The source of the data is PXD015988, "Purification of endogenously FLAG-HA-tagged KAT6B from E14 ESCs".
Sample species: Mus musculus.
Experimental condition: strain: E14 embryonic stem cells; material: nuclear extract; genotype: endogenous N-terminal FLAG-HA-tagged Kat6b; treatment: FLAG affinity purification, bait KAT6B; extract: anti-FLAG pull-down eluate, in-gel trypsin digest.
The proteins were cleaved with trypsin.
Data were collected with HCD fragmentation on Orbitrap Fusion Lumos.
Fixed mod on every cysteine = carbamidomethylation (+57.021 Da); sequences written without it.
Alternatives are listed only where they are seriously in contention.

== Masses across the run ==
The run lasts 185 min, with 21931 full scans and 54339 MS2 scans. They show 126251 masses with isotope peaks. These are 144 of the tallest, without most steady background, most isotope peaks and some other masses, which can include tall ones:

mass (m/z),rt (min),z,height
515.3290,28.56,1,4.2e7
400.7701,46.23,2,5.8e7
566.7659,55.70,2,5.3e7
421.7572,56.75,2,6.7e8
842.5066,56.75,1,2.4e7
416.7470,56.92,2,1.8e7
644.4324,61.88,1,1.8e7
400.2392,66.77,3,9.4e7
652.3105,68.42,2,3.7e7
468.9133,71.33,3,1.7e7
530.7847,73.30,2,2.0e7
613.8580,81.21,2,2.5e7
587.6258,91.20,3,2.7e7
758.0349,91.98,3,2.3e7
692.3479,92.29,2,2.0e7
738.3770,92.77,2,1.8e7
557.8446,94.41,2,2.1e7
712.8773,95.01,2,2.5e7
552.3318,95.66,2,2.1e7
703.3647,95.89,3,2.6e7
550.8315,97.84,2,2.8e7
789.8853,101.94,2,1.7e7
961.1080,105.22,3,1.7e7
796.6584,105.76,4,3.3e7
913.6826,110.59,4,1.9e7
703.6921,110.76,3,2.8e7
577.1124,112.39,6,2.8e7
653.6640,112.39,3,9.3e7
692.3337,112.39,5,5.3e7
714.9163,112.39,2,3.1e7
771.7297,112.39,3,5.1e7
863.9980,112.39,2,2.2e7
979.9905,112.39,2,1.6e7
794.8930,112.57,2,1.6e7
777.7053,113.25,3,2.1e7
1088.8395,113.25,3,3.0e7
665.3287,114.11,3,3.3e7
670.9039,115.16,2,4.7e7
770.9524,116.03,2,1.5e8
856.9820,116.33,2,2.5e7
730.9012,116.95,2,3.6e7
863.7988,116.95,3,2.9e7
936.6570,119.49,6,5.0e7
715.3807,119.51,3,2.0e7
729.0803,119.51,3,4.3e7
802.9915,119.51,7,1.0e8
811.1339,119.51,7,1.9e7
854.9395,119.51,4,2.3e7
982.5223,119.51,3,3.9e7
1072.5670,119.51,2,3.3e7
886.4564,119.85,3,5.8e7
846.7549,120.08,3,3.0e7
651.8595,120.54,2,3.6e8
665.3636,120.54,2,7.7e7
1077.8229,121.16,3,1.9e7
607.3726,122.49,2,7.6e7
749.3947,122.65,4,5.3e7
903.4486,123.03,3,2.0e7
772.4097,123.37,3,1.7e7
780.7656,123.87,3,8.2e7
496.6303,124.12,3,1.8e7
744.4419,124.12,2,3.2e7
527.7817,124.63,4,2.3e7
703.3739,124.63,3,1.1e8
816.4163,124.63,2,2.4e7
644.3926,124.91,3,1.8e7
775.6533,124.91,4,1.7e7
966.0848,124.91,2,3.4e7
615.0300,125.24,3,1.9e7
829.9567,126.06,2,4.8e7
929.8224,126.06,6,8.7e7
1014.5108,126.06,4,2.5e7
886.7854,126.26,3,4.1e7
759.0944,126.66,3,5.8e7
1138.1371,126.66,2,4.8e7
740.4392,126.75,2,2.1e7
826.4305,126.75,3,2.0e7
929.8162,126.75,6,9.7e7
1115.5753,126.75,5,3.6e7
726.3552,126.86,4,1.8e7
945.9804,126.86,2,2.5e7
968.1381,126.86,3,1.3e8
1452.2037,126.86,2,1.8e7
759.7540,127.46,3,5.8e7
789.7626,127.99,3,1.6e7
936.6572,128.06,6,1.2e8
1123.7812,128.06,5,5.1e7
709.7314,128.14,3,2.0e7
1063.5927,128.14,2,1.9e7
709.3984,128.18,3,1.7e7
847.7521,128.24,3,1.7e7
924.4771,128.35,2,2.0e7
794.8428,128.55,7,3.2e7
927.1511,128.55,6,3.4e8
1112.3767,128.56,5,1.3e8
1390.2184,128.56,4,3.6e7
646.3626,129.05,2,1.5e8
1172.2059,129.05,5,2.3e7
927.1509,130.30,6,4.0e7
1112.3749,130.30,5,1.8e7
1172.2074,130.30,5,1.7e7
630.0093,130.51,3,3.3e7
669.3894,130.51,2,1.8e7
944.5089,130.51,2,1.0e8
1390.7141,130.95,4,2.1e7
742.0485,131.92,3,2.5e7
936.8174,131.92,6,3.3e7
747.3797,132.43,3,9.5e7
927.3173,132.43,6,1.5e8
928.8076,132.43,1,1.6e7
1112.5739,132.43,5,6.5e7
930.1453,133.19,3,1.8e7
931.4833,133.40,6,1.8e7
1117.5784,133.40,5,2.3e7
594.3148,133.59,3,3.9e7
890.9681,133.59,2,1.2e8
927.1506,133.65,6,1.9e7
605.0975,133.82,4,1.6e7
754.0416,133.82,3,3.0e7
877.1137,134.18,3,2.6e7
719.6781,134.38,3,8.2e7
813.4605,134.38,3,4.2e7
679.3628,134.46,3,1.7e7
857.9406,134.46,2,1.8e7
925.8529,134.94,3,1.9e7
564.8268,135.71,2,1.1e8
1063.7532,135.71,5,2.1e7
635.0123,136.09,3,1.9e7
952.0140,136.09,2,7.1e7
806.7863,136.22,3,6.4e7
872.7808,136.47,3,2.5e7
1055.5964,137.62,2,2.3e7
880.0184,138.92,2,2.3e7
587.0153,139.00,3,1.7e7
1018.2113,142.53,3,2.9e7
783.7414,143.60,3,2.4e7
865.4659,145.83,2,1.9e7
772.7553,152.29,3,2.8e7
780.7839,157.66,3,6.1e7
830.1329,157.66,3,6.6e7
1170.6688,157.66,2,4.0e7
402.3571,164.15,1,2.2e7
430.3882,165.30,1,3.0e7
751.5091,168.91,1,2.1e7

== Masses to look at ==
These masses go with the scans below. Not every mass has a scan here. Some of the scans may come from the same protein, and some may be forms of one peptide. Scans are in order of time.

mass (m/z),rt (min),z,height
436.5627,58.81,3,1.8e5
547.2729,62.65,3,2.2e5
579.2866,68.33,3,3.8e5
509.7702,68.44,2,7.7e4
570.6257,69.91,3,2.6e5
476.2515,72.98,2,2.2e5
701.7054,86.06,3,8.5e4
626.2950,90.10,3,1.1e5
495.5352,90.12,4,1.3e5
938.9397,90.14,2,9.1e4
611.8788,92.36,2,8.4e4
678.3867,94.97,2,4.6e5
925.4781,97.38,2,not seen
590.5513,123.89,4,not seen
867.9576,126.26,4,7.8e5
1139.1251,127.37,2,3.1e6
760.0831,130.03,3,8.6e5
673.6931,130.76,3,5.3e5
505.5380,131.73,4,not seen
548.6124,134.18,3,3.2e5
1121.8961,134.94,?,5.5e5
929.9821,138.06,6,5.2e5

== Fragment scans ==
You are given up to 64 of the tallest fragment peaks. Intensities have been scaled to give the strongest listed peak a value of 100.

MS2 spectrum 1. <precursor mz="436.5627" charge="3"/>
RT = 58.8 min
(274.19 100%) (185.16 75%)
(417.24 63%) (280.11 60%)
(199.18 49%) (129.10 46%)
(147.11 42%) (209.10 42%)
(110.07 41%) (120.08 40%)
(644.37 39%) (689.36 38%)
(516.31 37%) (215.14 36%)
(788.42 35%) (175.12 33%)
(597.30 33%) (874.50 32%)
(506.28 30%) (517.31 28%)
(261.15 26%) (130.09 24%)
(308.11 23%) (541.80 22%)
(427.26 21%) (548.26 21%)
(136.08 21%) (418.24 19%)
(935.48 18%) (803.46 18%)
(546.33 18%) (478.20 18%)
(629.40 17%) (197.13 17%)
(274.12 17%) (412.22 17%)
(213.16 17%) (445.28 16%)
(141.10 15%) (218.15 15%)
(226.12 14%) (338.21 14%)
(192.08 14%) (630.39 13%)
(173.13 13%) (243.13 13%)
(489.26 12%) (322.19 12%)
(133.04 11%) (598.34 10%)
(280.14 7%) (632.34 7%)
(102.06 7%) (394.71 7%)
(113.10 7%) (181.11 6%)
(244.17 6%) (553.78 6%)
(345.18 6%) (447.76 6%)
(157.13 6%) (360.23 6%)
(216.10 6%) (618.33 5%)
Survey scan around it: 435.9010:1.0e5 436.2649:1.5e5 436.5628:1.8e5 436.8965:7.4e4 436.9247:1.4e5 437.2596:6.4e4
Hits:
  VICFVGDKDVR [0.99]
Assigned peaks:
(274.19 100%)[y2] (185.16 75%)[a2]
(417.24 63%)[?] (280.11 60%)[?]
(199.18 49%)[?] (129.10 46%)[?]
(147.11 42%)[?] (209.10 42%)[?]
(110.07 41%)[?] (120.08 40%)[Imm-F]
(644.37 39%)[?] (689.36 38%)[y6]
(516.31 37%)[?] (215.14 36%)[?]
(788.42 35%)[y7] (175.12 33%)[y1]
(597.30 33%)[?] (874.50 32%)[?]
(506.28 30%)[?] (517.31 28%)[y4]
(261.15 26%)[?] (130.09 24%)[?]
(308.11 23%)[?] (541.80 22%)[?]
(427.26 21%)[?] (548.26 21%)[y9^2+]
(136.08 21%)[?] (418.24 19%)[?]
(935.48 18%)[y8] (803.46 18%)[?]
(546.33 18%)[?] (478.20 18%)[?]
(629.40 17%)[?] (197.13 17%)[?]
(274.12 17%)[?] (412.22 17%)[?]
(213.16 17%)[b2] (445.28 16%)[?]
(141.10 15%)[?] (218.15 15%)[?]
(226.12 14%)[?] (338.21 14%)[?]
(192.08 14%)[?] (630.39 13%)[?]
(173.13 13%)[?] (243.13 13%)[?]
(489.26 12%)[?] (322.19 12%)[?]
(133.04 11%)[Imm-C(cam)] (598.34 10%)[?]
(280.14 7%)[?] (632.34 7%)[y5]
(102.06 7%)[?] (394.71 7%)[y7^2+]
(113.10 7%)[?] (181.11 6%)[?]
(244.17 6%)[?] (553.78 6%)[?]
(345.18 6%)[y6^2+] (447.76 6%)[?]
(157.13 6%)[?] (360.23 6%)[?]
(216.10 6%)[?] (618.33 5%)[?]

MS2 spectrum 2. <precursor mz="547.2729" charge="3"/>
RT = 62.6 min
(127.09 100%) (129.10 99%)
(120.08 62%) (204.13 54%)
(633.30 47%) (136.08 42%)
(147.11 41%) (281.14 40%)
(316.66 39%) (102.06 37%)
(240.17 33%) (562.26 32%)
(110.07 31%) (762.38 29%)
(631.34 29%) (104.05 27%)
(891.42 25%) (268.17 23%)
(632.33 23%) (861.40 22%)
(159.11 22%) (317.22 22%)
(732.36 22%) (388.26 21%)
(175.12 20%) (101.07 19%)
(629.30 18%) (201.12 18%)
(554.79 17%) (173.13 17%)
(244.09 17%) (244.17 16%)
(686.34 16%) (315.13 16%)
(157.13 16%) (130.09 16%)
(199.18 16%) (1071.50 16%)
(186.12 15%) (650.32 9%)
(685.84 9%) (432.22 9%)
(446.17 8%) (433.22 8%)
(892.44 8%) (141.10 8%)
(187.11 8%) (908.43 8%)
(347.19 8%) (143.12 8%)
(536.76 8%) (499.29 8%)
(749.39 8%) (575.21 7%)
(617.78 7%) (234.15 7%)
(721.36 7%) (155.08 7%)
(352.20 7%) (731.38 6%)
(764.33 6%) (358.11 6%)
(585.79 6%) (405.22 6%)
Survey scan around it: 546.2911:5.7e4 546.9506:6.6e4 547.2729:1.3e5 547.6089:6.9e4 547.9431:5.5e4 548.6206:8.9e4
Hits:
  QALHEAVEMDQAIGK [0.99]
Assigned peaks:
(127.09 100%)[?] (129.10 99%)[y1-H2O]
(120.08 62%)[?] (204.13 54%)[y2]
(633.30 47%)[b6-NH3] (136.08 42%)[?]
(147.11 41%)[y1] (281.14 40%)[b5-H2O^2+]
(316.66 39%)[b6-H2O^2+] (102.06 37%)[Imm-E]
(240.17 33%)[?] (562.26 32%)[b5-NH3]
(110.07 31%)[Imm-H] (762.38 29%)[y7]
(631.34 29%)[y6] (104.05 27%)[Imm-M]
(891.42 25%)[y8] (268.17 23%)[?]
(632.33 23%)[?] (861.40 22%)[b8-NH3]
(159.11 22%)[y3^2+] (317.22 22%)[y3]
(732.36 22%)[b7-NH3] (388.26 21%)[y4]
(175.12 20%)[?] (101.07 19%)[a1]
(629.30 18%)[?] (201.12 18%)[?]
(554.79 17%)[?] (173.13 17%)[?]
(244.09 17%)[internal-DQ] (244.17 16%)[?]
(686.34 16%)[?] (315.13 16%)[internal-DQA]
(157.13 16%)[?] (130.09 16%)[y1-NH3]
(199.18 16%)[?] (1071.50 16%)[?]
(186.12 15%)[y2-H2O] (650.32 9%)[b6]
(685.84 9%)[?] (432.22 9%)[?]
(446.17 8%)[internal-MDQA] (433.22 8%)[b4-NH3]
(892.44 8%)[?] (141.10 8%)[?]
(187.11 8%)[y2-NH3] (908.43 8%)[?]
(347.19 8%)[?] (143.12 8%)[?]
(536.76 8%)[?] (499.29 8%)[y5-NH3]
(749.39 8%)[b7] (575.21 7%)[?]
(617.78 7%)[b11-H2O^2+] (234.15 7%)[?]
(721.36 7%)[?] (155.08 7%)[?]
(352.20 7%)[?] (731.38 6%)[b7-H2O]
(764.33 6%)[?] (358.11 6%)[?]
(585.79 6%)[?] (405.22 6%)[?]

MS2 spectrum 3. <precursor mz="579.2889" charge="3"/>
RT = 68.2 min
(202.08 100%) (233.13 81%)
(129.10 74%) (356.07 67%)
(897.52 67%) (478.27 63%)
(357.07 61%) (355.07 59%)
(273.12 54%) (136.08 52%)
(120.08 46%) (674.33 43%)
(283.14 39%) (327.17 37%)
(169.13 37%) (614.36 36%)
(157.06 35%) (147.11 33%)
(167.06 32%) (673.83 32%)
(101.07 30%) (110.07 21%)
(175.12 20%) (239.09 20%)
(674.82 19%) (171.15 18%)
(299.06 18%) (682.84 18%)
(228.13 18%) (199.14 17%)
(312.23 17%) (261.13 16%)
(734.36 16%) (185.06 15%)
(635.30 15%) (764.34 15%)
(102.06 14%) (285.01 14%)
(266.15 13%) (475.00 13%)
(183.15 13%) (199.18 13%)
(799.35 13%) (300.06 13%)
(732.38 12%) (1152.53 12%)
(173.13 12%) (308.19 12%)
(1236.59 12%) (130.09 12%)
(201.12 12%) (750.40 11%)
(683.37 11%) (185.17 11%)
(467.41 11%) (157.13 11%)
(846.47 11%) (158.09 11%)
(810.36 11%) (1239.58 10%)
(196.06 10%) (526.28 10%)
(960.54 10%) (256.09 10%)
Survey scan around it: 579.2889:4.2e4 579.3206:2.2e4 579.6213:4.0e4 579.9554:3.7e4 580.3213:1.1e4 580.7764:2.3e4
Hits:
  SNAVQDADSELKPFSK [0.90]
Assigned peaks:
(202.08 100%)[b2] (233.13 81%)[?]
(129.10 74%)[y1-H2O] (356.07 67%)[?]
(897.52 67%)[?] (478.27 63%)[y4]
(357.07 61%)[?] (355.07 59%)[?]
(273.12 54%)[b3] (136.08 52%)[?]
(120.08 46%)[Imm-F] (674.33 43%)[y12-NH3^2+]
(283.14 39%)[?] (327.17 37%)[?]
(169.13 37%)[?] (614.36 36%)[?]
(157.06 35%)[?] (147.11 33%)[y1]
(167.06 32%)[?] (673.83 32%)[y12-H2O^2+]
(101.07 30%)[Imm-Q] (110.07 21%)[?]
(175.12 20%)[?] (239.09 20%)[?]
(674.82 19%)[?] (171.15 18%)[?]
(299.06 18%)[?] (682.84 18%)[y12^2+]
(228.13 18%)[?] (199.14 17%)[?]
(312.23 17%)[?] (261.13 16%)[?]
(734.36 16%)[?] (185.06 15%)[b2-NH3]
(635.30 15%)[?] (764.34 15%)[?]
(102.06 14%)[Imm-E] (285.01 14%)[?]
(266.15 13%)[?] (475.00 13%)[?]
(183.15 13%)[?] (199.18 13%)[?]
(799.35 13%)[?] (300.06 13%)[?]
(732.38 12%)[?] (1152.53 12%)[?]
(173.13 12%)[?] (308.19 12%)[?]
(1236.59 12%)[?] (130.09 12%)[y1-NH3]
(201.12 12%)[?] (750.40 11%)[?]
(683.37 11%)[?] (185.17 11%)[?]
(467.41 11%)[?] (157.13 11%)[?]
(846.47 11%)[?] (158.09 11%)[?]
(810.36 11%)[?] (1239.58 10%)[?]
(196.06 10%)[?] (526.28 10%)[?]
(960.54 10%)[?] (256.09 10%)[b3-NH3]

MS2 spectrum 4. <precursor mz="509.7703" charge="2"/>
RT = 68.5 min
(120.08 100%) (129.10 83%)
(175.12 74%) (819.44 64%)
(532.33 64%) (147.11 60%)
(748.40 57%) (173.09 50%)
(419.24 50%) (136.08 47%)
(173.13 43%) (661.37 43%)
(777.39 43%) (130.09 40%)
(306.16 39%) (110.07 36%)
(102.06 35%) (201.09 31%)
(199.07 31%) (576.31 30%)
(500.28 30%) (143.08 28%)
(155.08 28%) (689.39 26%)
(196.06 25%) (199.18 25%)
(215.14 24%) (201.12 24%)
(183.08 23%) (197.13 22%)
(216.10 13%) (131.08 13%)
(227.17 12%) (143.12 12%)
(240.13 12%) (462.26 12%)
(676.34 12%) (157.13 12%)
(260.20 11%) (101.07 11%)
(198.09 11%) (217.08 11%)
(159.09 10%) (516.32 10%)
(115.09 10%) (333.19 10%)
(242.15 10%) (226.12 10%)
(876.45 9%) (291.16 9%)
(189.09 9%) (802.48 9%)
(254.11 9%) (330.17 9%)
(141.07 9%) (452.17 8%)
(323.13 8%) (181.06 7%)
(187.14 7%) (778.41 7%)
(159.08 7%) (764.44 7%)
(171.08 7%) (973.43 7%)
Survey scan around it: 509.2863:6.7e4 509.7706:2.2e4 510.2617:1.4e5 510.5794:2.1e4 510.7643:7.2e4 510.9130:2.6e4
Hits:
  AAVTCLLDR [0.90]
Assigned peaks:
(120.08 100%)[?] (129.10 83%)[?]
(175.12 74%)[y1] (819.44 64%)[?]
(532.33 64%)[?] (147.11 60%)[?]
(748.40 57%)[?] (173.09 50%)[?]
(419.24 50%)[?] (136.08 47%)[?]
(173.13 43%)[?] (661.37 43%)[?]
(777.39 43%)[y6] (130.09 40%)[?]
(306.16 39%)[?] (110.07 36%)[?]
(102.06 35%)[?] (201.09 31%)[?]
(199.07 31%)[?] (576.31 30%)[?]
(500.28 30%)[?] (143.08 28%)[b2]
(155.08 28%)[?] (689.39 26%)[?]
(196.06 25%)[?] (199.18 25%)[?]
(215.14 24%)[?] (201.12 24%)[?]
(183.08 23%)[?] (197.13 22%)[?]
(216.10 13%)[?] (131.08 13%)[?]
(227.17 12%)[?] (143.12 12%)[?]
(240.13 12%)[?] (462.26 12%)[?]
(676.34 12%)[y5] (157.13 12%)[?]
(260.20 11%)[?] (101.07 11%)[?]
(198.09 11%)[?] (217.08 11%)[?]
(159.09 10%)[?] (516.32 10%)[y4]
(115.09 10%)[a2] (333.19 10%)[?]
(242.15 10%)[b3] (226.12 10%)[?]
(876.45 9%)[?] (291.16 9%)[?]
(189.09 9%)[?] (802.48 9%)[?]
(254.11 9%)[?] (330.17 9%)[?]
(141.07 9%)[?] (452.17 8%)[?]
(323.13 8%)[?] (181.06 7%)[?]
(187.14 7%)[?] (778.41 7%)[?]
(159.08 7%)[?] (764.44 7%)[?]
(171.08 7%)[?] (973.43 7%)[?]

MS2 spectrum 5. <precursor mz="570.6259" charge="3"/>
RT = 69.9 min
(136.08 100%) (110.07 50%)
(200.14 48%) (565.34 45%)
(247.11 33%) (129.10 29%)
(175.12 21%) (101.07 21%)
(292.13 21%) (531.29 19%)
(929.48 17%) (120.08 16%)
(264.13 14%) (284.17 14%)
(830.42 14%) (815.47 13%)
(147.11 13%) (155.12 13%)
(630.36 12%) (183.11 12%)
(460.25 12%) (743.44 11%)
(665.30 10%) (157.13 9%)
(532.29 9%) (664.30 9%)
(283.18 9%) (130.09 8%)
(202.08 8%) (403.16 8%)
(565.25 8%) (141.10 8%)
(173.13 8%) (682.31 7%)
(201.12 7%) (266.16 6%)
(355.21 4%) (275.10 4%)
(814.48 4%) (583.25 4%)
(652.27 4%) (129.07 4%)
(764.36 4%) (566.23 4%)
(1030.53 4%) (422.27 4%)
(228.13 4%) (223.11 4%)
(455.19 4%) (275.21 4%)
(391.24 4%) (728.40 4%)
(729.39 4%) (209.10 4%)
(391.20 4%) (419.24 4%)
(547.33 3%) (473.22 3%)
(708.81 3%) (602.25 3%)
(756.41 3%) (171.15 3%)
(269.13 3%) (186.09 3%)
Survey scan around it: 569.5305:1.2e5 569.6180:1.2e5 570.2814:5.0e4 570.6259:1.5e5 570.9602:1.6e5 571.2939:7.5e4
Hits:
  QYYQVVNSYPLAHK [0.99]
Assigned peaks:
(136.08 100%)[Imm-Y] (110.07 50%)[Imm-H]
(200.14 48%)[internal-QV-CO] (565.34 45%)[y5]
(247.11 33%)[?] (129.10 29%)[y1-H2O]
(175.12 21%)[?] (101.07 21%)[a1]
(292.13 21%)[b2] (531.29 19%)[?]
(929.48 17%)[y8] (120.08 16%)[?]
(264.13 14%)[a2] (284.17 14%)[y2]
(830.42 14%)[?] (815.47 13%)[?]
(147.11 13%)[y1] (155.12 13%)[?]
(630.36 12%)[?] (183.11 12%)[?]
(460.25 12%)[?] (743.44 11%)[?]
(665.30 10%)[?] (157.13 9%)[?]
(532.29 9%)[?] (664.30 9%)[b5-H2O]
(283.18 9%)[y5^2+] (130.09 8%)[y1-NH3]
(202.08 8%)[internal-NS] (403.16 8%)[?]
(565.25 8%)[b4-H2O] (141.10 8%)[?]
(173.13 8%)[?] (682.31 7%)[b5]
(201.12 7%)[?] (266.16 6%)[y2-H2O]
(355.21 4%)[y3] (275.10 4%)[b2-NH3]
(814.48 4%)[?] (583.25 4%)[b4]
(652.27 4%)[?] (129.07 4%)[?]
(764.36 4%)[b6-NH3] (566.23 4%)[?]
(1030.53 4%)[?] (422.27 4%)[?]
(228.13 4%)[internal-QV] (223.11 4%)[?]
(455.19 4%)[b3] (275.21 4%)[?]
(391.24 4%)[?] (728.40 4%)[y6]
(729.39 4%)[?] (209.10 4%)[internal-AH]
(391.20 4%)[internal-YQV] (419.24 4%)[internal-PLAH]
(547.33 3%)[?] (473.22 3%)[?]
(708.81 3%)[?] (602.25 3%)[?]
(756.41 3%)[?] (171.15 3%)[?]
(269.13 3%)[?] (186.09 3%)[?]

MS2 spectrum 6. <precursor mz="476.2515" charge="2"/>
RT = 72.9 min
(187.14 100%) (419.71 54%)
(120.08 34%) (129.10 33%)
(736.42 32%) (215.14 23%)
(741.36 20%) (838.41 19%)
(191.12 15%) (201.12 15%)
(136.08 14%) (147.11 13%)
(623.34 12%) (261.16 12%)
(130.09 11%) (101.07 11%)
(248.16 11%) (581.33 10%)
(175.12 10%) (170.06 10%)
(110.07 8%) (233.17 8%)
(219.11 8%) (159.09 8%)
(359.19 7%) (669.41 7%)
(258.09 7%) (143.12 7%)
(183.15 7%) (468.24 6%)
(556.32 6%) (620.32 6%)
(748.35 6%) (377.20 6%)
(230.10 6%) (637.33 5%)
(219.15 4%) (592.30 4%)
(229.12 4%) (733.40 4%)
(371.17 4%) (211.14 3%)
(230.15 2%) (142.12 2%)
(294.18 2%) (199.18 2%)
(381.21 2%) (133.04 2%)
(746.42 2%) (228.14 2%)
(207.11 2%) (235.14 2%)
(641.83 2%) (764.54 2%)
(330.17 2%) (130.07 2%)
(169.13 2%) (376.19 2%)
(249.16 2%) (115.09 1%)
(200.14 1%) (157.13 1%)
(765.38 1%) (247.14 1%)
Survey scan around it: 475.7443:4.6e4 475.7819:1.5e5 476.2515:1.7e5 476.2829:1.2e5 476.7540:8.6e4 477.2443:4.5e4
Hits:
  IPCLSSFK [0.99]
Assigned peaks:
(187.14 100%)[?] (419.71 54%)[y7^2+]
(120.08 34%)[Imm-F] (129.10 33%)[y1-H2O]
(736.42 32%)[?] (215.14 23%)[?]
(741.36 20%)[y6] (838.41 19%)[y7]
(191.12 15%)[?] (201.12 15%)[?]
(136.08 14%)[?] (147.11 13%)[y1]
(623.34 12%)[?] (261.16 12%)[?]
(130.09 11%)[y1-NH3] (101.07 11%)[?]
(248.16 11%)[?] (581.33 10%)[y5]
(175.12 10%)[?] (170.06 10%)[?]
(110.07 8%)[?] (233.17 8%)[?]
(219.11 8%)[?] (159.09 8%)[?]
(359.19 7%)[?] (669.41 7%)[?]
(258.09 7%)[?] (143.12 7%)[?]
(183.15 7%)[a2] (468.24 6%)[y4]
(556.32 6%)[?] (620.32 6%)[?]
(748.35 6%)[?] (377.20 6%)[?]
(230.10 6%)[?] (637.33 5%)[?]
(219.15 4%)[?] (592.30 4%)[?]
(229.12 4%)[?] (733.40 4%)[?]
(371.17 4%)[b3] (211.14 3%)[b2]
(230.15 2%)[?] (142.12 2%)[?]
(294.18 2%)[y2] (199.18 2%)[?]
(381.21 2%)[y3] (133.04 2%)[Imm-C(cam)]
(746.42 2%)[?] (228.14 2%)[?]
(207.11 2%)[?] (235.14 2%)[?]
(641.83 2%)[?] (764.54 2%)[?]
(330.17 2%)[?] (130.07 2%)[?]
(169.13 2%)[?] (376.19 2%)[?]
(249.16 2%)[?] (115.09 1%)[?]
(200.14 1%)[?] (157.13 1%)[?]
(765.38 1%)[?] (247.14 1%)[?]

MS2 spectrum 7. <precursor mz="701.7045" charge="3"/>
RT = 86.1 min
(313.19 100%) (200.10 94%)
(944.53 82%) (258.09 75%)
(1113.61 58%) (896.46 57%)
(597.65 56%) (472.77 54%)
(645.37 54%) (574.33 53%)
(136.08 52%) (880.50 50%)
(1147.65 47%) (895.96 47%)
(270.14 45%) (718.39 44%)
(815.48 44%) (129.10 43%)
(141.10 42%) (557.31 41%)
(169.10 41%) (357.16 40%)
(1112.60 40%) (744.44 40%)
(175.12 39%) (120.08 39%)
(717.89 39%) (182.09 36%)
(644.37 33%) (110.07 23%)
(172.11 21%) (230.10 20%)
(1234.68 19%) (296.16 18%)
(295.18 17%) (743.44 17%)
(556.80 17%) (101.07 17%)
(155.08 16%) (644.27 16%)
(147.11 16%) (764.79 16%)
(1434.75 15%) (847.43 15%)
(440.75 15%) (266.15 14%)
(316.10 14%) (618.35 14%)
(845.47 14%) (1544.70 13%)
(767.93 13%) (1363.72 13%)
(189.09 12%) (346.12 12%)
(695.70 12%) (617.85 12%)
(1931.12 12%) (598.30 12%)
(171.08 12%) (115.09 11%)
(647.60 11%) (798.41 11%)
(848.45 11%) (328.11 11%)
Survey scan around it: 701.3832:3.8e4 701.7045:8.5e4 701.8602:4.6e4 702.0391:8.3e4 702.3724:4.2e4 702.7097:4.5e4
Hits:
  QALPCVAESPAVHVEVLQR [0.99]
Assigned peaks:
(313.19 100%)[b3] (200.10 94%)[b2]
(944.53 82%)[?] (258.09 75%)[?]
(1113.61 58%)[?] (896.46 57%)[y16^2+ isotope]
(597.65 56%)[y16^3+] (472.77 54%)[?]
(645.37 54%)[?] (574.33 53%)[y10^2+]
(136.08 52%)[?] (880.50 50%)[y7]
(1147.65 47%)[y10] (895.96 47%)[y16^2+]
(270.14 45%)[?] (718.39 44%)[y13^2+ isotope]
(815.48 44%)[?] (129.10 43%)[?]
(141.10 42%)[?] (557.31 41%)[?]
(169.10 41%)[?] (357.16 40%)[internal-PCV]
(1112.60 40%)[?] (744.44 40%)[?]
(175.12 39%)[y1] (120.08 39%)[?]
(717.89 39%)[y13^2+] (182.09 36%)[b2-H2O]
(644.37 33%)[y5] (110.07 23%)[Imm-H]
(172.11 21%)[a2] (230.10 20%)[?]
(1234.68 19%)[y11] (296.16 18%)[b3-NH3]
(295.18 17%)[b3-H2O] (743.44 17%)[y6]
(556.80 17%)[?] (101.07 17%)[a1]
(155.08 16%)[?] (644.27 16%)[internal-PCVAES]
(147.11 16%)[?] (764.79 16%)[?]
(1434.75 15%)[y13] (847.43 15%)[y15^2+]
(440.75 15%)[y7^2+] (266.15 14%)[?]
(316.10 14%)[?] (618.35 14%)[?]
(845.47 14%)[?] (1544.70 13%)[?]
(767.93 13%)[?] (1363.72 13%)[y12]
(189.09 12%)[?] (346.12 12%)[?]
(695.70 12%)[p-H2O^3+] (617.85 12%)[y11^2+]
(1931.12 12%)[?] (598.30 12%)[?]
(171.08 12%)[?] (115.09 11%)[?]
(647.60 11%)[?] (798.41 11%)[?]
(848.45 11%)[?] (328.11 11%)[?]

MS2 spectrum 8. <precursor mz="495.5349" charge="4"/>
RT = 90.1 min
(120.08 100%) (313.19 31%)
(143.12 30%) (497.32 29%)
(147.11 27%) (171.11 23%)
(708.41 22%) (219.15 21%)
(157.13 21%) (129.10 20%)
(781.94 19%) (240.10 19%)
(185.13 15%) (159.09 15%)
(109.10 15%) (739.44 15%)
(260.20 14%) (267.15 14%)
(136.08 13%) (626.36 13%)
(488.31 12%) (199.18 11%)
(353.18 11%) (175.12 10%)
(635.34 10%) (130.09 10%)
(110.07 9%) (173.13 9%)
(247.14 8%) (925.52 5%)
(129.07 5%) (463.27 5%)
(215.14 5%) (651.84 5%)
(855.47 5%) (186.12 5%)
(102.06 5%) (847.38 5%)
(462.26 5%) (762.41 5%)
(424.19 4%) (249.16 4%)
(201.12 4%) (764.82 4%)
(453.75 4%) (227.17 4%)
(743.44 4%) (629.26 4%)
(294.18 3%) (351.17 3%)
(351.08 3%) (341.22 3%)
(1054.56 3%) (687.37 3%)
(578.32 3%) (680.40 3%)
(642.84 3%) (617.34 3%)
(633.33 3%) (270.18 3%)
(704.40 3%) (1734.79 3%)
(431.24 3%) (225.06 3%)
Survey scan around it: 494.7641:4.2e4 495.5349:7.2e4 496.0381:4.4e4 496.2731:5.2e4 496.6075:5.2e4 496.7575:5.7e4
Hits:
  VAVFFGGLSIKKDEEVLK [0.90]
Assigned peaks:
(120.08 100%)[Imm-F] (313.19 31%)[?]
(143.12 30%)[a2] (497.32 29%)[?]
(147.11 27%)[y1] (171.11 23%)[b2]
(708.41 22%)[y13^2+] (219.15 21%)[?]
(157.13 21%)[?] (129.10 20%)[y1-H2O]
(781.94 19%)[y14^2+] (240.10 19%)[?]
(185.13 15%)[?] (159.09 15%)[?]
(109.10 15%)[?] (739.44 15%)[?]
(260.20 14%)[y2] (267.15 14%)[?]
(136.08 13%)[?] (626.36 13%)[?]
(488.31 12%)[y4] (199.18 11%)[?]
(353.18 11%)[?] (175.12 10%)[?]
(635.34 10%)[?] (130.09 10%)[y1-NH3]
(110.07 9%)[?] (173.13 9%)[?]
(247.14 8%)[?] (925.52 5%)[?]
(129.07 5%)[?] (463.27 5%)[?]
(215.14 5%)[?] (651.84 5%)[?]
(855.47 5%)[y15^2+] (186.12 5%)[?]
(102.06 5%)[Imm-E] (847.38 5%)[?]
(462.26 5%)[?] (762.41 5%)[?]
(424.19 4%)[?] (249.16 4%)[?]
(201.12 4%)[?] (764.82 4%)[?]
(453.75 4%)[?] (227.17 4%)[?]
(743.44 4%)[?] (629.26 4%)[?]
(294.18 3%)[?] (351.17 3%)[?]
(351.08 3%)[?] (341.22 3%)[?]
(1054.56 3%)[?] (687.37 3%)[?]
(578.32 3%)[?] (680.40 3%)[?]
(642.84 3%)[?] (617.34 3%)[y5]
(633.33 3%)[?] (270.18 3%)[b3]
(704.40 3%)[?] (1734.79 3%)[?]
(431.24 3%)[?] (225.06 3%)[?]

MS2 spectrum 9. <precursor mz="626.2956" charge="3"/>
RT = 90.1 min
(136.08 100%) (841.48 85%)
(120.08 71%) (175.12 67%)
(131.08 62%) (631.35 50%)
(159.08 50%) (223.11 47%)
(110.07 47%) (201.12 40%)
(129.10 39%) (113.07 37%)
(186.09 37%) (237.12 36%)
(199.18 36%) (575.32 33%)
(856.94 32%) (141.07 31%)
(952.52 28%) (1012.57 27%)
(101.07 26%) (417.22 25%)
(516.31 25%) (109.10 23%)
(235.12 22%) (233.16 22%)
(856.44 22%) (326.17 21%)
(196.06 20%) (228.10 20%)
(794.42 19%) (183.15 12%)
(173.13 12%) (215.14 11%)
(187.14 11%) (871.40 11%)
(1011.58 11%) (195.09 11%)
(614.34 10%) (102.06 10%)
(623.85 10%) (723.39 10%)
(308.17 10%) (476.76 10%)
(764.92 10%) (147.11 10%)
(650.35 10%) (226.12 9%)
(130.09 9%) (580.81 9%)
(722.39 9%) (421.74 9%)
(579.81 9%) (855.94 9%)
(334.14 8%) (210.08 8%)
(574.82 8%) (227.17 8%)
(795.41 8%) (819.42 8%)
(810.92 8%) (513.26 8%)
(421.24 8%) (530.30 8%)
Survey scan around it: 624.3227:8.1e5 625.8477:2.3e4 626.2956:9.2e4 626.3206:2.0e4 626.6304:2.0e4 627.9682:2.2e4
Hits:
  TYSILCSEEYTIQNR [0.90]
Assigned peaks:
(136.08 100%)[Imm-Y] (841.48 85%)[?]
(120.08 71%)[?] (175.12 67%)[y1]
(131.08 62%)[?] (631.35 50%)[y5]
(159.08 50%)[?] (223.11 47%)[?]
(110.07 47%)[?] (201.12 40%)[?]
(129.10 39%)[?] (113.07 37%)[?]
(186.09 37%)[?] (237.12 36%)[a2]
(199.18 36%)[?] (575.32 33%)[?]
(856.94 32%)[?] (141.07 31%)[?]
(952.52 28%)[?] (1012.57 27%)[?]
(101.07 26%)[Imm-Q] (417.22 25%)[y3]
(516.31 25%)[?] (109.10 23%)[?]
(235.12 22%)[?] (233.16 22%)[?]
(856.44 22%)[?] (326.17 21%)[?]
(196.06 20%)[?] (228.10 20%)[?]
(794.42 19%)[y6] (183.15 12%)[?]
(173.13 12%)[?] (215.14 11%)[?]
(187.14 11%)[?] (871.40 11%)[?]
(1011.58 11%)[?] (195.09 11%)[?]
(614.34 10%)[y5-NH3] (102.06 10%)[Imm-E]
(623.85 10%)[?] (723.39 10%)[?]
(308.17 10%)[?] (476.76 10%)[?]
(764.92 10%)[?] (147.11 10%)[?]
(650.35 10%)[?] (226.12 9%)[?]
(130.09 9%)[?] (580.81 9%)[?]
(722.39 9%)[?] (421.74 9%)[?]
(579.81 9%)[?] (855.94 9%)[?]
(334.14 8%)[b3-H2O] (210.08 8%)[?]
(574.82 8%)[?] (227.17 8%)[?]
(795.41 8%)[?] (819.42 8%)[?]
(810.92 8%)[?] (513.26 8%)[?]
(421.24 8%)[?] (530.30 8%)[y4]

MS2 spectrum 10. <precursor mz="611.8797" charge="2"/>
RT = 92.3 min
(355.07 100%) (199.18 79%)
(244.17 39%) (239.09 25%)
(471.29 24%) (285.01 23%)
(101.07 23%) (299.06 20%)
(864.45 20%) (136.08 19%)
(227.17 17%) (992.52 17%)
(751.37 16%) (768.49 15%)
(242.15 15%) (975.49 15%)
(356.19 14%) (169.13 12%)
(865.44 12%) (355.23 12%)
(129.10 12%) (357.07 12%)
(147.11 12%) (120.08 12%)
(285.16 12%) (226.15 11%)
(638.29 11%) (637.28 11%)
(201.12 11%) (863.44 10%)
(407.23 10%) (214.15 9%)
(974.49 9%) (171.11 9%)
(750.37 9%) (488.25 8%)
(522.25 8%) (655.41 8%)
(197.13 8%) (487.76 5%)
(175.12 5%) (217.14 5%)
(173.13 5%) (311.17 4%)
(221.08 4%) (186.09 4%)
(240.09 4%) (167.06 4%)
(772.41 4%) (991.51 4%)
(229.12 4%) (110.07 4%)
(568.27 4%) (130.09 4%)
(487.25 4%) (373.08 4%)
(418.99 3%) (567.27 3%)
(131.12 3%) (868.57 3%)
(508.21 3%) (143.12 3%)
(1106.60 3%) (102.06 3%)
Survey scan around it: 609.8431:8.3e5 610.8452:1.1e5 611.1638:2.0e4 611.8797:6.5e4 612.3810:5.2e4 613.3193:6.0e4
Hits:
  VANAVLALPNLK [0.90]
Assigned peaks:
(355.07 100%)[?] (199.18 79%)[?]
(244.17 39%)[?] (239.09 25%)[?]
(471.29 24%)[y4] (285.01 23%)[?]
(101.07 23%)[?] (299.06 20%)[?]
(864.45 20%)[?] (136.08 19%)[?]
(227.17 17%)[?] (992.52 17%)[?]
(751.37 16%)[?] (768.49 15%)[y7]
(242.15 15%)[?] (975.49 15%)[?]
(356.19 14%)[b4] (169.13 12%)[?]
(865.44 12%)[?] (355.23 12%)[?]
(129.10 12%)[y1-H2O] (357.07 12%)[?]
(147.11 12%)[y1] (120.08 12%)[?]
(285.16 12%)[b3] (226.15 11%)[?]
(638.29 11%)[?] (637.28 11%)[?]
(201.12 11%)[?] (863.44 10%)[?]
(407.23 10%)[?] (214.15 9%)[?]
(974.49 9%)[?] (171.11 9%)[b2]
(750.37 9%)[?] (488.25 8%)[?]
(522.25 8%)[?] (655.41 8%)[y6]
(197.13 8%)[?] (487.76 5%)[?]
(175.12 5%)[?] (217.14 5%)[?]
(173.13 5%)[?] (311.17 4%)[?]
(221.08 4%)[?] (186.09 4%)[?]
(240.09 4%)[?] (167.06 4%)[?]
(772.41 4%)[?] (991.51 4%)[?]
(229.12 4%)[?] (110.07 4%)[?]
(568.27 4%)[?] (130.09 4%)[y1-NH3]
(487.25 4%)[?] (373.08 4%)[?]
(418.99 3%)[?] (567.27 3%)[?]
(131.12 3%)[?] (868.57 3%)[?]
(508.21 3%)[?] (143.12 3%)[a2]
(1106.60 3%)[?] (102.06 3%)[?]

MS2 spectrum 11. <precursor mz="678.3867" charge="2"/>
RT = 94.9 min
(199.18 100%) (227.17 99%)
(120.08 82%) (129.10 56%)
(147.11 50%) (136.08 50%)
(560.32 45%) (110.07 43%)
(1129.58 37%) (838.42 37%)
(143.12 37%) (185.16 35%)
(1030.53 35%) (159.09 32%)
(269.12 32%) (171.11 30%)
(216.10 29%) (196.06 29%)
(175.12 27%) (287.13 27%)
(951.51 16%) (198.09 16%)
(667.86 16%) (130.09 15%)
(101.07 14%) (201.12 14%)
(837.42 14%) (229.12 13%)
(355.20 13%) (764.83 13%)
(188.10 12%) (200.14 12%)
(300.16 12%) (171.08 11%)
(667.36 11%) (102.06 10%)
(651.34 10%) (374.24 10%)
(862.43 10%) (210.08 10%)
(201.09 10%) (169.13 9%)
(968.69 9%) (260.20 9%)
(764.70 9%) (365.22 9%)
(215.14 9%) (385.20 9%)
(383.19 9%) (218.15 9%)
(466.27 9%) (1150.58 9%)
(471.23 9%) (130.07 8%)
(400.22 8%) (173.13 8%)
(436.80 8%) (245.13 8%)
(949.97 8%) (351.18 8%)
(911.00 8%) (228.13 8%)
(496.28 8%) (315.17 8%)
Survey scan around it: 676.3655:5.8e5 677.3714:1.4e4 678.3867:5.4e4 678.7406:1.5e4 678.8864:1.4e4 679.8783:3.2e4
Hits:
  ILVDQQVWNIK [0.99]
Assigned peaks:
(199.18 100%)[a2] (227.17 99%)[b2]
(120.08 82%)[?] (129.10 56%)[y1-H2O]
(147.11 50%)[y1] (136.08 50%)[?]
(560.32 45%)[y4] (110.07 43%)[?]
(1129.58 37%)[y9] (838.42 37%)[?]
(143.12 37%)[?] (185.16 35%)[?]
(1030.53 35%)[y8] (159.09 32%)[Imm-W]
(269.12 32%)[?] (171.11 30%)[?]
(216.10 29%)[?] (196.06 29%)[?]
(175.12 27%)[?] (287.13 27%)[?]
(951.51 16%)[?] (198.09 16%)[?]
(667.86 16%)[?] (130.09 15%)[y1-NH3]
(101.07 14%)[Imm-Q] (201.12 14%)[?]
(837.42 14%)[?] (229.12 13%)[?]
(355.20 13%)[?] (764.83 13%)[?]
(188.10 12%)[?] (200.14 12%)[?]
(300.16 12%)[?] (171.08 11%)[?]
(667.36 11%)[?] (102.06 10%)[?]
(651.34 10%)[?] (374.24 10%)[y3]
(862.43 10%)[?] (210.08 10%)[?]
(201.09 10%)[?] (169.13 9%)[?]
(968.69 9%)[?] (260.20 9%)[y2]
(764.70 9%)[?] (365.22 9%)[?]
(215.14 9%)[?] (385.20 9%)[?]
(383.19 9%)[?] (218.15 9%)[?]
(466.27 9%)[?] (1150.58 9%)[?]
(471.23 9%)[?] (130.07 8%)[?]
(400.22 8%)[?] (173.13 8%)[?]
(436.80 8%)[?] (245.13 8%)[?]
(949.97 8%)[?] (351.18 8%)[?]
(911.00 8%)[?] (228.13 8%)[?]
(496.28 8%)[?] (315.17 8%)[?]

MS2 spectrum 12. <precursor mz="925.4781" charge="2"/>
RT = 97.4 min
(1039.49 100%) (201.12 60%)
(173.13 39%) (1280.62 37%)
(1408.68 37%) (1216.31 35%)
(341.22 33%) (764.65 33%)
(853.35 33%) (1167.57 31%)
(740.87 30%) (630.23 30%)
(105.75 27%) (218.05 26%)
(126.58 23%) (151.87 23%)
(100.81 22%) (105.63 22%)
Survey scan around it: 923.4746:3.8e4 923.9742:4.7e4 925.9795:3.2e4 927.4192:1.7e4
Hits:
  SLIQGALQGCSVSGMTLK [0.90]
Assigned peaks:
(1039.49 100%)[y10] (201.12 60%)[b2]
(173.13 39%)[a2] (1280.62 37%)[y12]
(1408.68 37%)[y14] (1216.31 35%)[?]
(341.22 33%)[?] (764.65 33%)[?]
(853.35 33%)[?] (1167.57 31%)[y11]
(740.87 30%)[?] (630.23 30%)[?]
(105.75 27%)[?] (218.05 26%)[?]
(126.58 23%)[?] (151.87 23%)[?]
(100.81 22%)[?] (105.63 22%)[?]

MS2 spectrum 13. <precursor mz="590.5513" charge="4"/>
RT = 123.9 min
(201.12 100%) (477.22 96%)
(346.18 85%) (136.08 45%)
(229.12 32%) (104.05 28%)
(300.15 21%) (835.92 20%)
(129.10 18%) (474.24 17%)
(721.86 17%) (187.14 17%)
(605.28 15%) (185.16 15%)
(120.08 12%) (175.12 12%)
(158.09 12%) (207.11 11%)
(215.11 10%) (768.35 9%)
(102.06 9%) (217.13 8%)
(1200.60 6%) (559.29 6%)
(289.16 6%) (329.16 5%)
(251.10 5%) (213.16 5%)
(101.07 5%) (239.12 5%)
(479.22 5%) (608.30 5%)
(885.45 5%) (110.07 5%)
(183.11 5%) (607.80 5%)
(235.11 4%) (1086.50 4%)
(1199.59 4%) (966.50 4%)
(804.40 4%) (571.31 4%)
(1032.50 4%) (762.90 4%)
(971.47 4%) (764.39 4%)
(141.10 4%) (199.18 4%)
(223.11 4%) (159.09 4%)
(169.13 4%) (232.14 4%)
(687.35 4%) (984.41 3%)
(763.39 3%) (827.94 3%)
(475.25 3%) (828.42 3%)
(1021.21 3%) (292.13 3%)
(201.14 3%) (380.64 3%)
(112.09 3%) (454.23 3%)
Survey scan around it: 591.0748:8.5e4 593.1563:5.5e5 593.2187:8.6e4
Hits:
  DIAYQLMHNIKDIDVIMGGGR [0.99]
Assigned peaks:
(201.12 100%)[a2] (477.22 96%)[y5]
(346.18 85%)[y4] (136.08 45%)[Imm-Y]
(229.12 32%)[b2] (104.05 28%)[Imm-M]
(300.15 21%)[b3] (835.92 20%)[b14^2+]
(129.10 18%)[?] (474.24 17%)[?]
(721.86 17%)[b12^2+] (187.14 17%)[?]
(605.28 15%)[?] (185.16 15%)[internal-VI-CO]
(120.08 12%)[?] (175.12 12%)[y1]
(158.09 12%)[y1-NH3] (207.11 11%)[internal-AY-CO]
(215.11 10%)[y2-NH3] (768.35 9%)[?]
(102.06 9%)[?] (217.13 8%)[?]
(1200.60 6%)[b10 isotope] (559.29 6%)[?]
(289.16 6%)[y3] (329.16 5%)[y4-NH3]
(251.10 5%)[?] (213.16 5%)[internal-VI]
(101.07 5%)[Imm-Q] (239.12 5%)[y5^2+]
(479.22 5%)[?] (608.30 5%)[?]
(885.45 5%)[b15^2+] (110.07 5%)[Imm-H]
(183.11 5%)[?] (607.80 5%)[?]
(235.11 4%)[internal-AY] (1086.50 4%)[b9]
(1199.59 4%)[b10] (966.50 4%)[?]
(804.40 4%)[y8] (571.31 4%)[?]
(1032.50 4%)[y10] (762.90 4%)[y14^2+]
(971.47 4%)[?] (764.39 4%)[?]
(141.10 4%)[?] (199.18 4%)[?]
(223.11 4%)[?] (159.09 4%)[?]
(169.13 4%)[?] (232.14 4%)[y2]
(687.35 4%)[y18^3+] (984.41 3%)[?]
(763.39 3%)[?] (827.94 3%)[?]
(475.25 3%)[?] (828.42 3%)[y15^2+]
(1021.21 3%)[?] (292.13 3%)[internal-YQ]
(201.14 3%)[?] (380.64 3%)[?]
(112.09 3%)[Imm-R-NH3] (454.23 3%)[?]

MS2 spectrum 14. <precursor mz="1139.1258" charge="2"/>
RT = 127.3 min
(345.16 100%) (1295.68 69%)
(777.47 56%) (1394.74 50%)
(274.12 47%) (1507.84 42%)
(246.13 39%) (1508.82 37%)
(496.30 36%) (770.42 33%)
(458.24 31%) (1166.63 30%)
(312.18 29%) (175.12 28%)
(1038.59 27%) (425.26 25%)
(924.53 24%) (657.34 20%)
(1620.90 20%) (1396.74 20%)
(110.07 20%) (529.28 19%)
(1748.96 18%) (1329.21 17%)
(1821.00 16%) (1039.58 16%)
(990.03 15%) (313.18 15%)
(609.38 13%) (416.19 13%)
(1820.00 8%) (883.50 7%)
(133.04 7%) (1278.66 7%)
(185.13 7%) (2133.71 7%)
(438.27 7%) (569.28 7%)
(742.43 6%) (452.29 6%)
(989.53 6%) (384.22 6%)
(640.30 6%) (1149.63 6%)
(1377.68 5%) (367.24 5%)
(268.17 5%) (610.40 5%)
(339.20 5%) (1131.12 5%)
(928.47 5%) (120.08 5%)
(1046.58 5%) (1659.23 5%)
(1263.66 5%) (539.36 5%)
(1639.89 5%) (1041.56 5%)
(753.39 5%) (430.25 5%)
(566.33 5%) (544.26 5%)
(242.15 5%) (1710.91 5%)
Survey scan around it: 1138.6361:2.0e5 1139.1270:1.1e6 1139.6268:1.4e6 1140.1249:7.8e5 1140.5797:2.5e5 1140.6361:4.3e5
Hits:
  CIALAQLLVEQNFPAIAIHR [0.99]
Assigned peaks:
(345.16 100%)[b3] (1295.68 69%)[y11]
(777.47 56%)[y7] (1394.74 50%)[y12]
(274.12 47%)[b2] (1507.84 42%)[y13]
(246.13 39%)[a2] (1508.82 37%)[?]
(496.30 36%)[y4] (770.42 33%)[b7]
(458.24 31%)[b4] (1166.63 30%)[y10]
(312.18 29%)[y2] (175.12 28%)[y1]
(1038.59 27%)[y9] (425.26 25%)[y3]
(924.53 24%)[y8] (657.34 20%)[b6]
(1620.90 20%)[y14] (1396.74 20%)[?]
(110.07 20%)[Imm-H] (529.28 19%)[b5]
(1748.96 18%)[y15] (1329.21 17%)[?]
(1821.00 16%)[y16 isotope] (1039.58 16%)[?]
(990.03 15%)[?] (313.18 15%)[internal-LAQ]
(609.38 13%)[y5] (416.19 13%)[?]
(1820.00 8%)[y16] (883.50 7%)[b8]
(133.04 7%)[a1] (1278.66 7%)[y11-NH3]
(185.13 7%)[internal-IA] (2133.71 7%)[?]
(438.27 7%)[?] (569.28 7%)[?]
(742.43 6%)[a7] (452.29 6%)[?]
(989.53 6%)[?] (384.22 6%)[internal-ALAQ]
(640.30 6%)[b6-NH3] (1149.63 6%)[y10-NH3]
(1377.68 5%)[?] (367.24 5%)[?]
(268.17 5%)[?] (610.40 5%)[?]
(339.20 5%)[?] (1131.12 5%)[?]
(928.47 5%)[?] (120.08 5%)[Imm-F]
(1046.58 5%)[?] (1659.23 5%)[?]
(1263.66 5%)[?] (539.36 5%)[?]
(1639.89 5%)[?] (1041.56 5%)[?]
(753.39 5%)[b7-NH3] (430.25 5%)[a4]
(566.33 5%)[?] (544.26 5%)[?]
(242.15 5%)[internal-QL] (1710.91 5%)[?]

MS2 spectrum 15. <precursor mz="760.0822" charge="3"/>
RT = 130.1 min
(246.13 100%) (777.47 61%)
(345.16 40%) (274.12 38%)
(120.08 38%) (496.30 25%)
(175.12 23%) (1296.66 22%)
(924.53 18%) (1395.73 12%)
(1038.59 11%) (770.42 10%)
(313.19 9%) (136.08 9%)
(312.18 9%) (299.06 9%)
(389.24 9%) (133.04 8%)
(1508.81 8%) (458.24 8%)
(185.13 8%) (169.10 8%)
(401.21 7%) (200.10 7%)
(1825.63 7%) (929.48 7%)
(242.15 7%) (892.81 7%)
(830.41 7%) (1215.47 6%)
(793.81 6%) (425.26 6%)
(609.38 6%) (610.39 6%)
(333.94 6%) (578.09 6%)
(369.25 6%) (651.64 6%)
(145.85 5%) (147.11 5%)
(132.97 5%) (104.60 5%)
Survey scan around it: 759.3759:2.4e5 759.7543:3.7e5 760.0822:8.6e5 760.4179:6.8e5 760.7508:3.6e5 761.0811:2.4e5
Against scan 14, this peptide measures about 0.99 Da heavier. The peaks in common include scan 14's y1, y2, y3, y4, y5, y7, y8 and y9. Moved by the same mass: scan 14's y11 to 1296.66, y12 to 1395.73, y13 to 1508.81.
Hits:
  CIALAQLLVEQ[+0.9840]NFPAIAIHR [0.85]
  CIALAQLLVEQN[+0.9840]FPAIAIHR [0.10]
Assigned peaks for the first candidate:
(246.13 100%)[a2] (777.47 61%)[y7]
(345.16 40%)[b3] (274.12 38%)[b2]
(120.08 38%)[Imm-F] (496.30 25%)[y4]
(175.12 23%)[y1] (1296.66 22%)[y11]
(924.53 18%)[y8] (1395.73 12%)[y12]
(1038.59 11%)[y9] (770.42 10%)[b7]
(313.19 9%)[internal-LAQ] (136.08 9%)[?]
(312.18 9%)[y2] (299.06 9%)[?]
(389.24 9%)[y7^2+] (133.04 8%)[a1]
(1508.81 8%)[y13] (458.24 8%)[b4]
(185.13 8%)[internal-IA] (169.10 8%)[internal-PA]
(401.21 7%)[?] (200.10 7%)[internal-AQ]
(1825.63 7%)[?] (929.48 7%)[?]
(242.15 7%)[internal-QL] (892.81 7%)[?]
(830.41 7%)[?] (1215.47 6%)[?]
(793.81 6%)[?] (425.26 6%)[y3]
(609.38 6%)[y5] (610.39 6%)[?]
(333.94 6%)[?] (578.09 6%)[?]
(369.25 6%)[internal-IALA] (651.64 6%)[?]
(145.85 5%)[?] (147.11 5%)[?]
(132.97 5%)[?] (104.60 5%)[?]

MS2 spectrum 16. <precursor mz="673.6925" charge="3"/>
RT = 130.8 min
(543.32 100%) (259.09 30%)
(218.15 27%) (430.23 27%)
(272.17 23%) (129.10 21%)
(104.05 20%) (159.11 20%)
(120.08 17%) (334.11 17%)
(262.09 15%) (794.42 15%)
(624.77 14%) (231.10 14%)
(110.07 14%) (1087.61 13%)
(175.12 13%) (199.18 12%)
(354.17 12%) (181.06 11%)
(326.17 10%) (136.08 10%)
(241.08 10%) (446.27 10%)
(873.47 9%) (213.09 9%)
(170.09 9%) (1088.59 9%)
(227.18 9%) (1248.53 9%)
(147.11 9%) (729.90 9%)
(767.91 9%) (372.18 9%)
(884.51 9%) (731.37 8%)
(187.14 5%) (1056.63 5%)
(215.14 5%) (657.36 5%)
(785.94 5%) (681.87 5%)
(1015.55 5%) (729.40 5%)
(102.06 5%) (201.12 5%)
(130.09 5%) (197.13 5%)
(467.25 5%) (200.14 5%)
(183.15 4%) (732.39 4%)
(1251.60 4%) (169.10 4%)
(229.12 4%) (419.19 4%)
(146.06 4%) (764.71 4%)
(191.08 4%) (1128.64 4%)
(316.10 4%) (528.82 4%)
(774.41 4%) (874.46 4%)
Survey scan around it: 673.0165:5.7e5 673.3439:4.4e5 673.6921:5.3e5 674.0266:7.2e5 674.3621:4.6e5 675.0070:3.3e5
Hits:
  EEILATLNDLIHNIPDAK [0.99]
Assigned peaks:
(543.32 100%)[y5] (259.09 30%)[b2]
(218.15 27%)[y2] (430.23 27%)[y4]
(272.17 23%)[y5^2+] (129.10 21%)[y1-H2O]
(104.05 20%)[?] (159.11 20%)[?]
(120.08 17%)[?] (334.11 17%)[?]
(262.09 15%)[?] (794.42 15%)[y7]
(624.77 14%)[?] (231.10 14%)[a2]
(110.07 14%)[Imm-H] (1087.61 13%)[?]
(175.12 13%)[?] (199.18 12%)[internal-IL-CO]
(354.17 12%)[b3-H2O] (181.06 11%)[?]
(326.17 10%)[internal-IPD] (136.08 10%)[?]
(241.08 10%)[b2-H2O] (446.27 10%)[?]
(873.47 9%)[?] (213.09 9%)[internal-PD]
(170.09 9%)[?] (1088.59 9%)[?]
(227.18 9%)[internal-IL] (1248.53 9%)[?]
(147.11 9%)[y1] (729.90 9%)[?]
(767.91 9%)[y14^2+] (372.18 9%)[b3]
(884.51 9%)[?] (731.37 8%)[?]
(187.14 5%)[internal-TL-CO] (1056.63 5%)[?]
(215.14 5%)[internal-TL] (657.36 5%)[b6]
(785.94 5%)[?] (681.87 5%)[b12^2+]
(1015.55 5%)[?] (729.40 5%)[?]
(102.06 5%)[a1] (201.12 5%)[y2-NH3]
(130.09 5%)[y1-NH3] (197.13 5%)[internal-TL-H2O]
(467.25 5%)[b4-H2O] (200.14 5%)[y2-H2O]
(183.15 4%)[?] (732.39 4%)[y13^2+]
(1251.60 4%)[?] (169.10 4%)[?]
(229.12 4%)[internal-DL] (419.19 4%)[?]
(146.06 4%)[?] (764.71 4%)[?]
(191.08 4%)[?] (1128.64 4%)[?]
(316.10 4%)[?] (528.82 4%)[?]
(774.41 4%)[?] (874.46 4%)[?]

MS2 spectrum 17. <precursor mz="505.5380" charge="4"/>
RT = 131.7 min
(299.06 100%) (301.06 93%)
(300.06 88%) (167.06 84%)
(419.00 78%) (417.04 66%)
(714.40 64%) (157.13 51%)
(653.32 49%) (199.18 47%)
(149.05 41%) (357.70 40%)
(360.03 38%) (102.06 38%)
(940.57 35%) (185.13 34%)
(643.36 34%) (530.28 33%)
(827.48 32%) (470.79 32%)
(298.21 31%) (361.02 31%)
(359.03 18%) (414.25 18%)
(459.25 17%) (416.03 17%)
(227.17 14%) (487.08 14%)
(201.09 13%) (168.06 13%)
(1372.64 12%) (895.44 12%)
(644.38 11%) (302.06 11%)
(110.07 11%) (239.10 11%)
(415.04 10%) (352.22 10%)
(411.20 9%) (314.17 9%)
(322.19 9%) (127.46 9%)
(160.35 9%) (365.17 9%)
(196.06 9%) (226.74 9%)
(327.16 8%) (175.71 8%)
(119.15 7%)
Hits:
  VSHSLELEAILLALAHFR [0.99]
Assigned peaks:
(299.06 100%)[?] (301.06 93%)[?]
(300.06 88%)[?] (167.06 84%)[?]
(419.00 78%)[?] (417.04 66%)[?]
(714.40 64%)[y6] (157.13 51%)[?]
(653.32 49%)[b6] (199.18 47%)[?]
(149.05 41%)[?] (357.70 40%)[y6^2+]
(360.03 38%)[?] (102.06 38%)[Imm-E]
(940.57 35%)[y8] (185.13 34%)[?]
(643.36 34%)[y5] (530.28 33%)[y4]
(827.48 32%)[y7] (470.79 32%)[y8^2+]
(298.21 31%)[internal-AIL] (361.02 31%)[?]
(359.03 18%)[?] (414.25 18%)[y7^2+]
(459.25 17%)[y3] (416.03 17%)[?]
(227.17 14%)[?] (487.08 14%)[?]
(201.09 13%)[?] (168.06 13%)[?]
(1372.64 12%)[?] (895.44 12%)[b8]
(644.38 11%)[b12-H2O^2+] (302.06 11%)[?]
(110.07 11%)[Imm-H] (239.10 11%)[?]
(415.04 10%)[?] (352.22 10%)[?]
(411.20 9%)[b4] (314.17 9%)[internal-LEA]
(322.19 9%)[y2] (127.46 9%)[?]
(160.35 9%)[?] (365.17 9%)[?]
(196.06 9%)[?] (226.74 9%)[?]
(327.16 8%)[b6^2+] (175.71 8%)[?]
(119.15 7%)[?]

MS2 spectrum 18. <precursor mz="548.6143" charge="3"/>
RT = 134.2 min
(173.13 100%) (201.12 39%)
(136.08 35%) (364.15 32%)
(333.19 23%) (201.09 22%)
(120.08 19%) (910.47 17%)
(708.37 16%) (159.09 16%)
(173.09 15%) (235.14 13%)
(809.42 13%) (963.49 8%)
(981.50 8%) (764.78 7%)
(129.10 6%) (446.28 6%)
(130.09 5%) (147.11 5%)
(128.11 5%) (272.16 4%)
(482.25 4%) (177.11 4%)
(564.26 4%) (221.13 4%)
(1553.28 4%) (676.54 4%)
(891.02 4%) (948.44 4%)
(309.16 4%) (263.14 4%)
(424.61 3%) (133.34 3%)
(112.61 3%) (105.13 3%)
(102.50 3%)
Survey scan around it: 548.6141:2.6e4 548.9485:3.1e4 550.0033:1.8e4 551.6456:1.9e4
Hits:
  SIAEYVATTFDIWK [0.99]
Assigned peaks:
(173.13 100%)[a2] (201.12 39%)[b2]
(136.08 35%)[Imm-Y] (364.15 32%)[internal-AEY]
(333.19 23%)[y2] (201.09 22%)[internal-AE]
(120.08 19%)[Imm-F] (910.47 17%)[y7]
(708.37 16%)[y5] (159.09 16%)[Imm-W]
(173.09 15%)[internal-AT] (235.14 13%)[internal-YV-CO]
(809.42 13%)[y6] (963.49 8%)[y8-H2O]
(981.50 8%)[y8] (764.78 7%)[?]
(129.10 6%)[y1-H2O] (446.28 6%)[y3]
(130.09 5%)[y1-NH3] (147.11 5%)[y1]
(128.11 5%)[?] (272.16 4%)[b3]
(482.25 4%)[y8-H2O^2+] (177.11 4%)[?]
(564.26 4%)[?] (221.13 4%)[?]
(1553.28 4%)[?] (676.54 4%)[?]
(891.02 4%)[?] (948.44 4%)[?]
(309.16 4%)[?] (263.14 4%)[internal-YV]
(424.61 3%)[?] (133.34 3%)[?]
(112.61 3%)[?] (105.13 3%)[?]
(102.50 3%)[?]

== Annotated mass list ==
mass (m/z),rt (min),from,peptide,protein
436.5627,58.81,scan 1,VICFVGDKDVR,Smarca1
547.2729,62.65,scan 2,QALHEAVEMDQAIGK,Alpl
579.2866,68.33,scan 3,SNAVQDADSELKPFSK,Zmym4
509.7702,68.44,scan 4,AAVTCLLDR,Dna2
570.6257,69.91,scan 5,QYYQVVNSYPLAHK,Ddx20
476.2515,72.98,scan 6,IPCLSSFK,Ddx20
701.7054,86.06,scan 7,QALPCVAESPAVHVEVLQR,Trip13
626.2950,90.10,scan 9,TYSILCSEEYTIQNR,Stag1
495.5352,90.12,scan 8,VAVFFGGLSIKKDEEVLK,Ddx39b
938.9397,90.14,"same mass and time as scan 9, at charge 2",TYSILCSEEYTIQNR,Stag1
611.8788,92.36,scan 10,VANAVLALPNLK,Dna2
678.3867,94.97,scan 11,ILVDQQVWNIK,Fastkd2
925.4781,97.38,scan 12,SLIQGALQGCSVSGMTLK,Zmym4
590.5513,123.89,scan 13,DIAYQLMHNIKDIDVIMGGGR,Alpl
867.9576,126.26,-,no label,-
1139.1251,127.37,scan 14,CIALAQLLVEQNFPAIAIHR,Ddx39b
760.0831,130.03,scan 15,CIALAQLLVEQ[+0.9840]NFPAIAIHR (site uncertain),Ddx39b
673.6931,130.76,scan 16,EEILATLNDLIHNIPDAK,Ckap2
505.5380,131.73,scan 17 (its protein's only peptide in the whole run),VSHSLELEAILLALAHFR,Pcnt (rests on one peptide)
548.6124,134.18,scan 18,SIAEYVATTFDIWK,Fastkd2
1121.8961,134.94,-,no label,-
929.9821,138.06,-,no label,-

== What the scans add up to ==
- Scans 2 and 13: 2 peptides of Alkaline phosphatase, tissue-nonspecific isozyme (Alpl, P09242). These scans cover residues 203-223 and 347-361 of its 524 residues.
- Scans 3 and 12: 2 peptides of Zinc finger MYM-type protein 4 (Zmym4, A2A791). These scans cover residues 1117-1132 and 1190-1207 of its 1549 residues.
- Scans 4 and 10: 2 peptides of DNA replication ATP-dependent helicase/nuclease DNA2 (Dna2, Q6ZQJ5). These scans cover residues 542-550 and 854-865 of its 1062 residues.
- Scans 5 and 6: 2 peptides of Probable ATP-dependent RNA helicase DDX20 (Ddx20, Q9JJY4). These scans cover residues 279-292 and 576-583 of its 825 residues.
- Scans 8, 14 and 15: 2 peptides of Spliceosome RNA helicase Ddx39b (Ddx39b, Q9Z1N5). These scans cover residues 145-162 and 300-319 of its 428 residues.
- Scans 11 and 18: 2 peptides of FAST kinase domain-containing protein 2, mitochondrial (Fastkd2, Q922E6). These scans cover residues 281-291 and 388-401 of its 689 residues.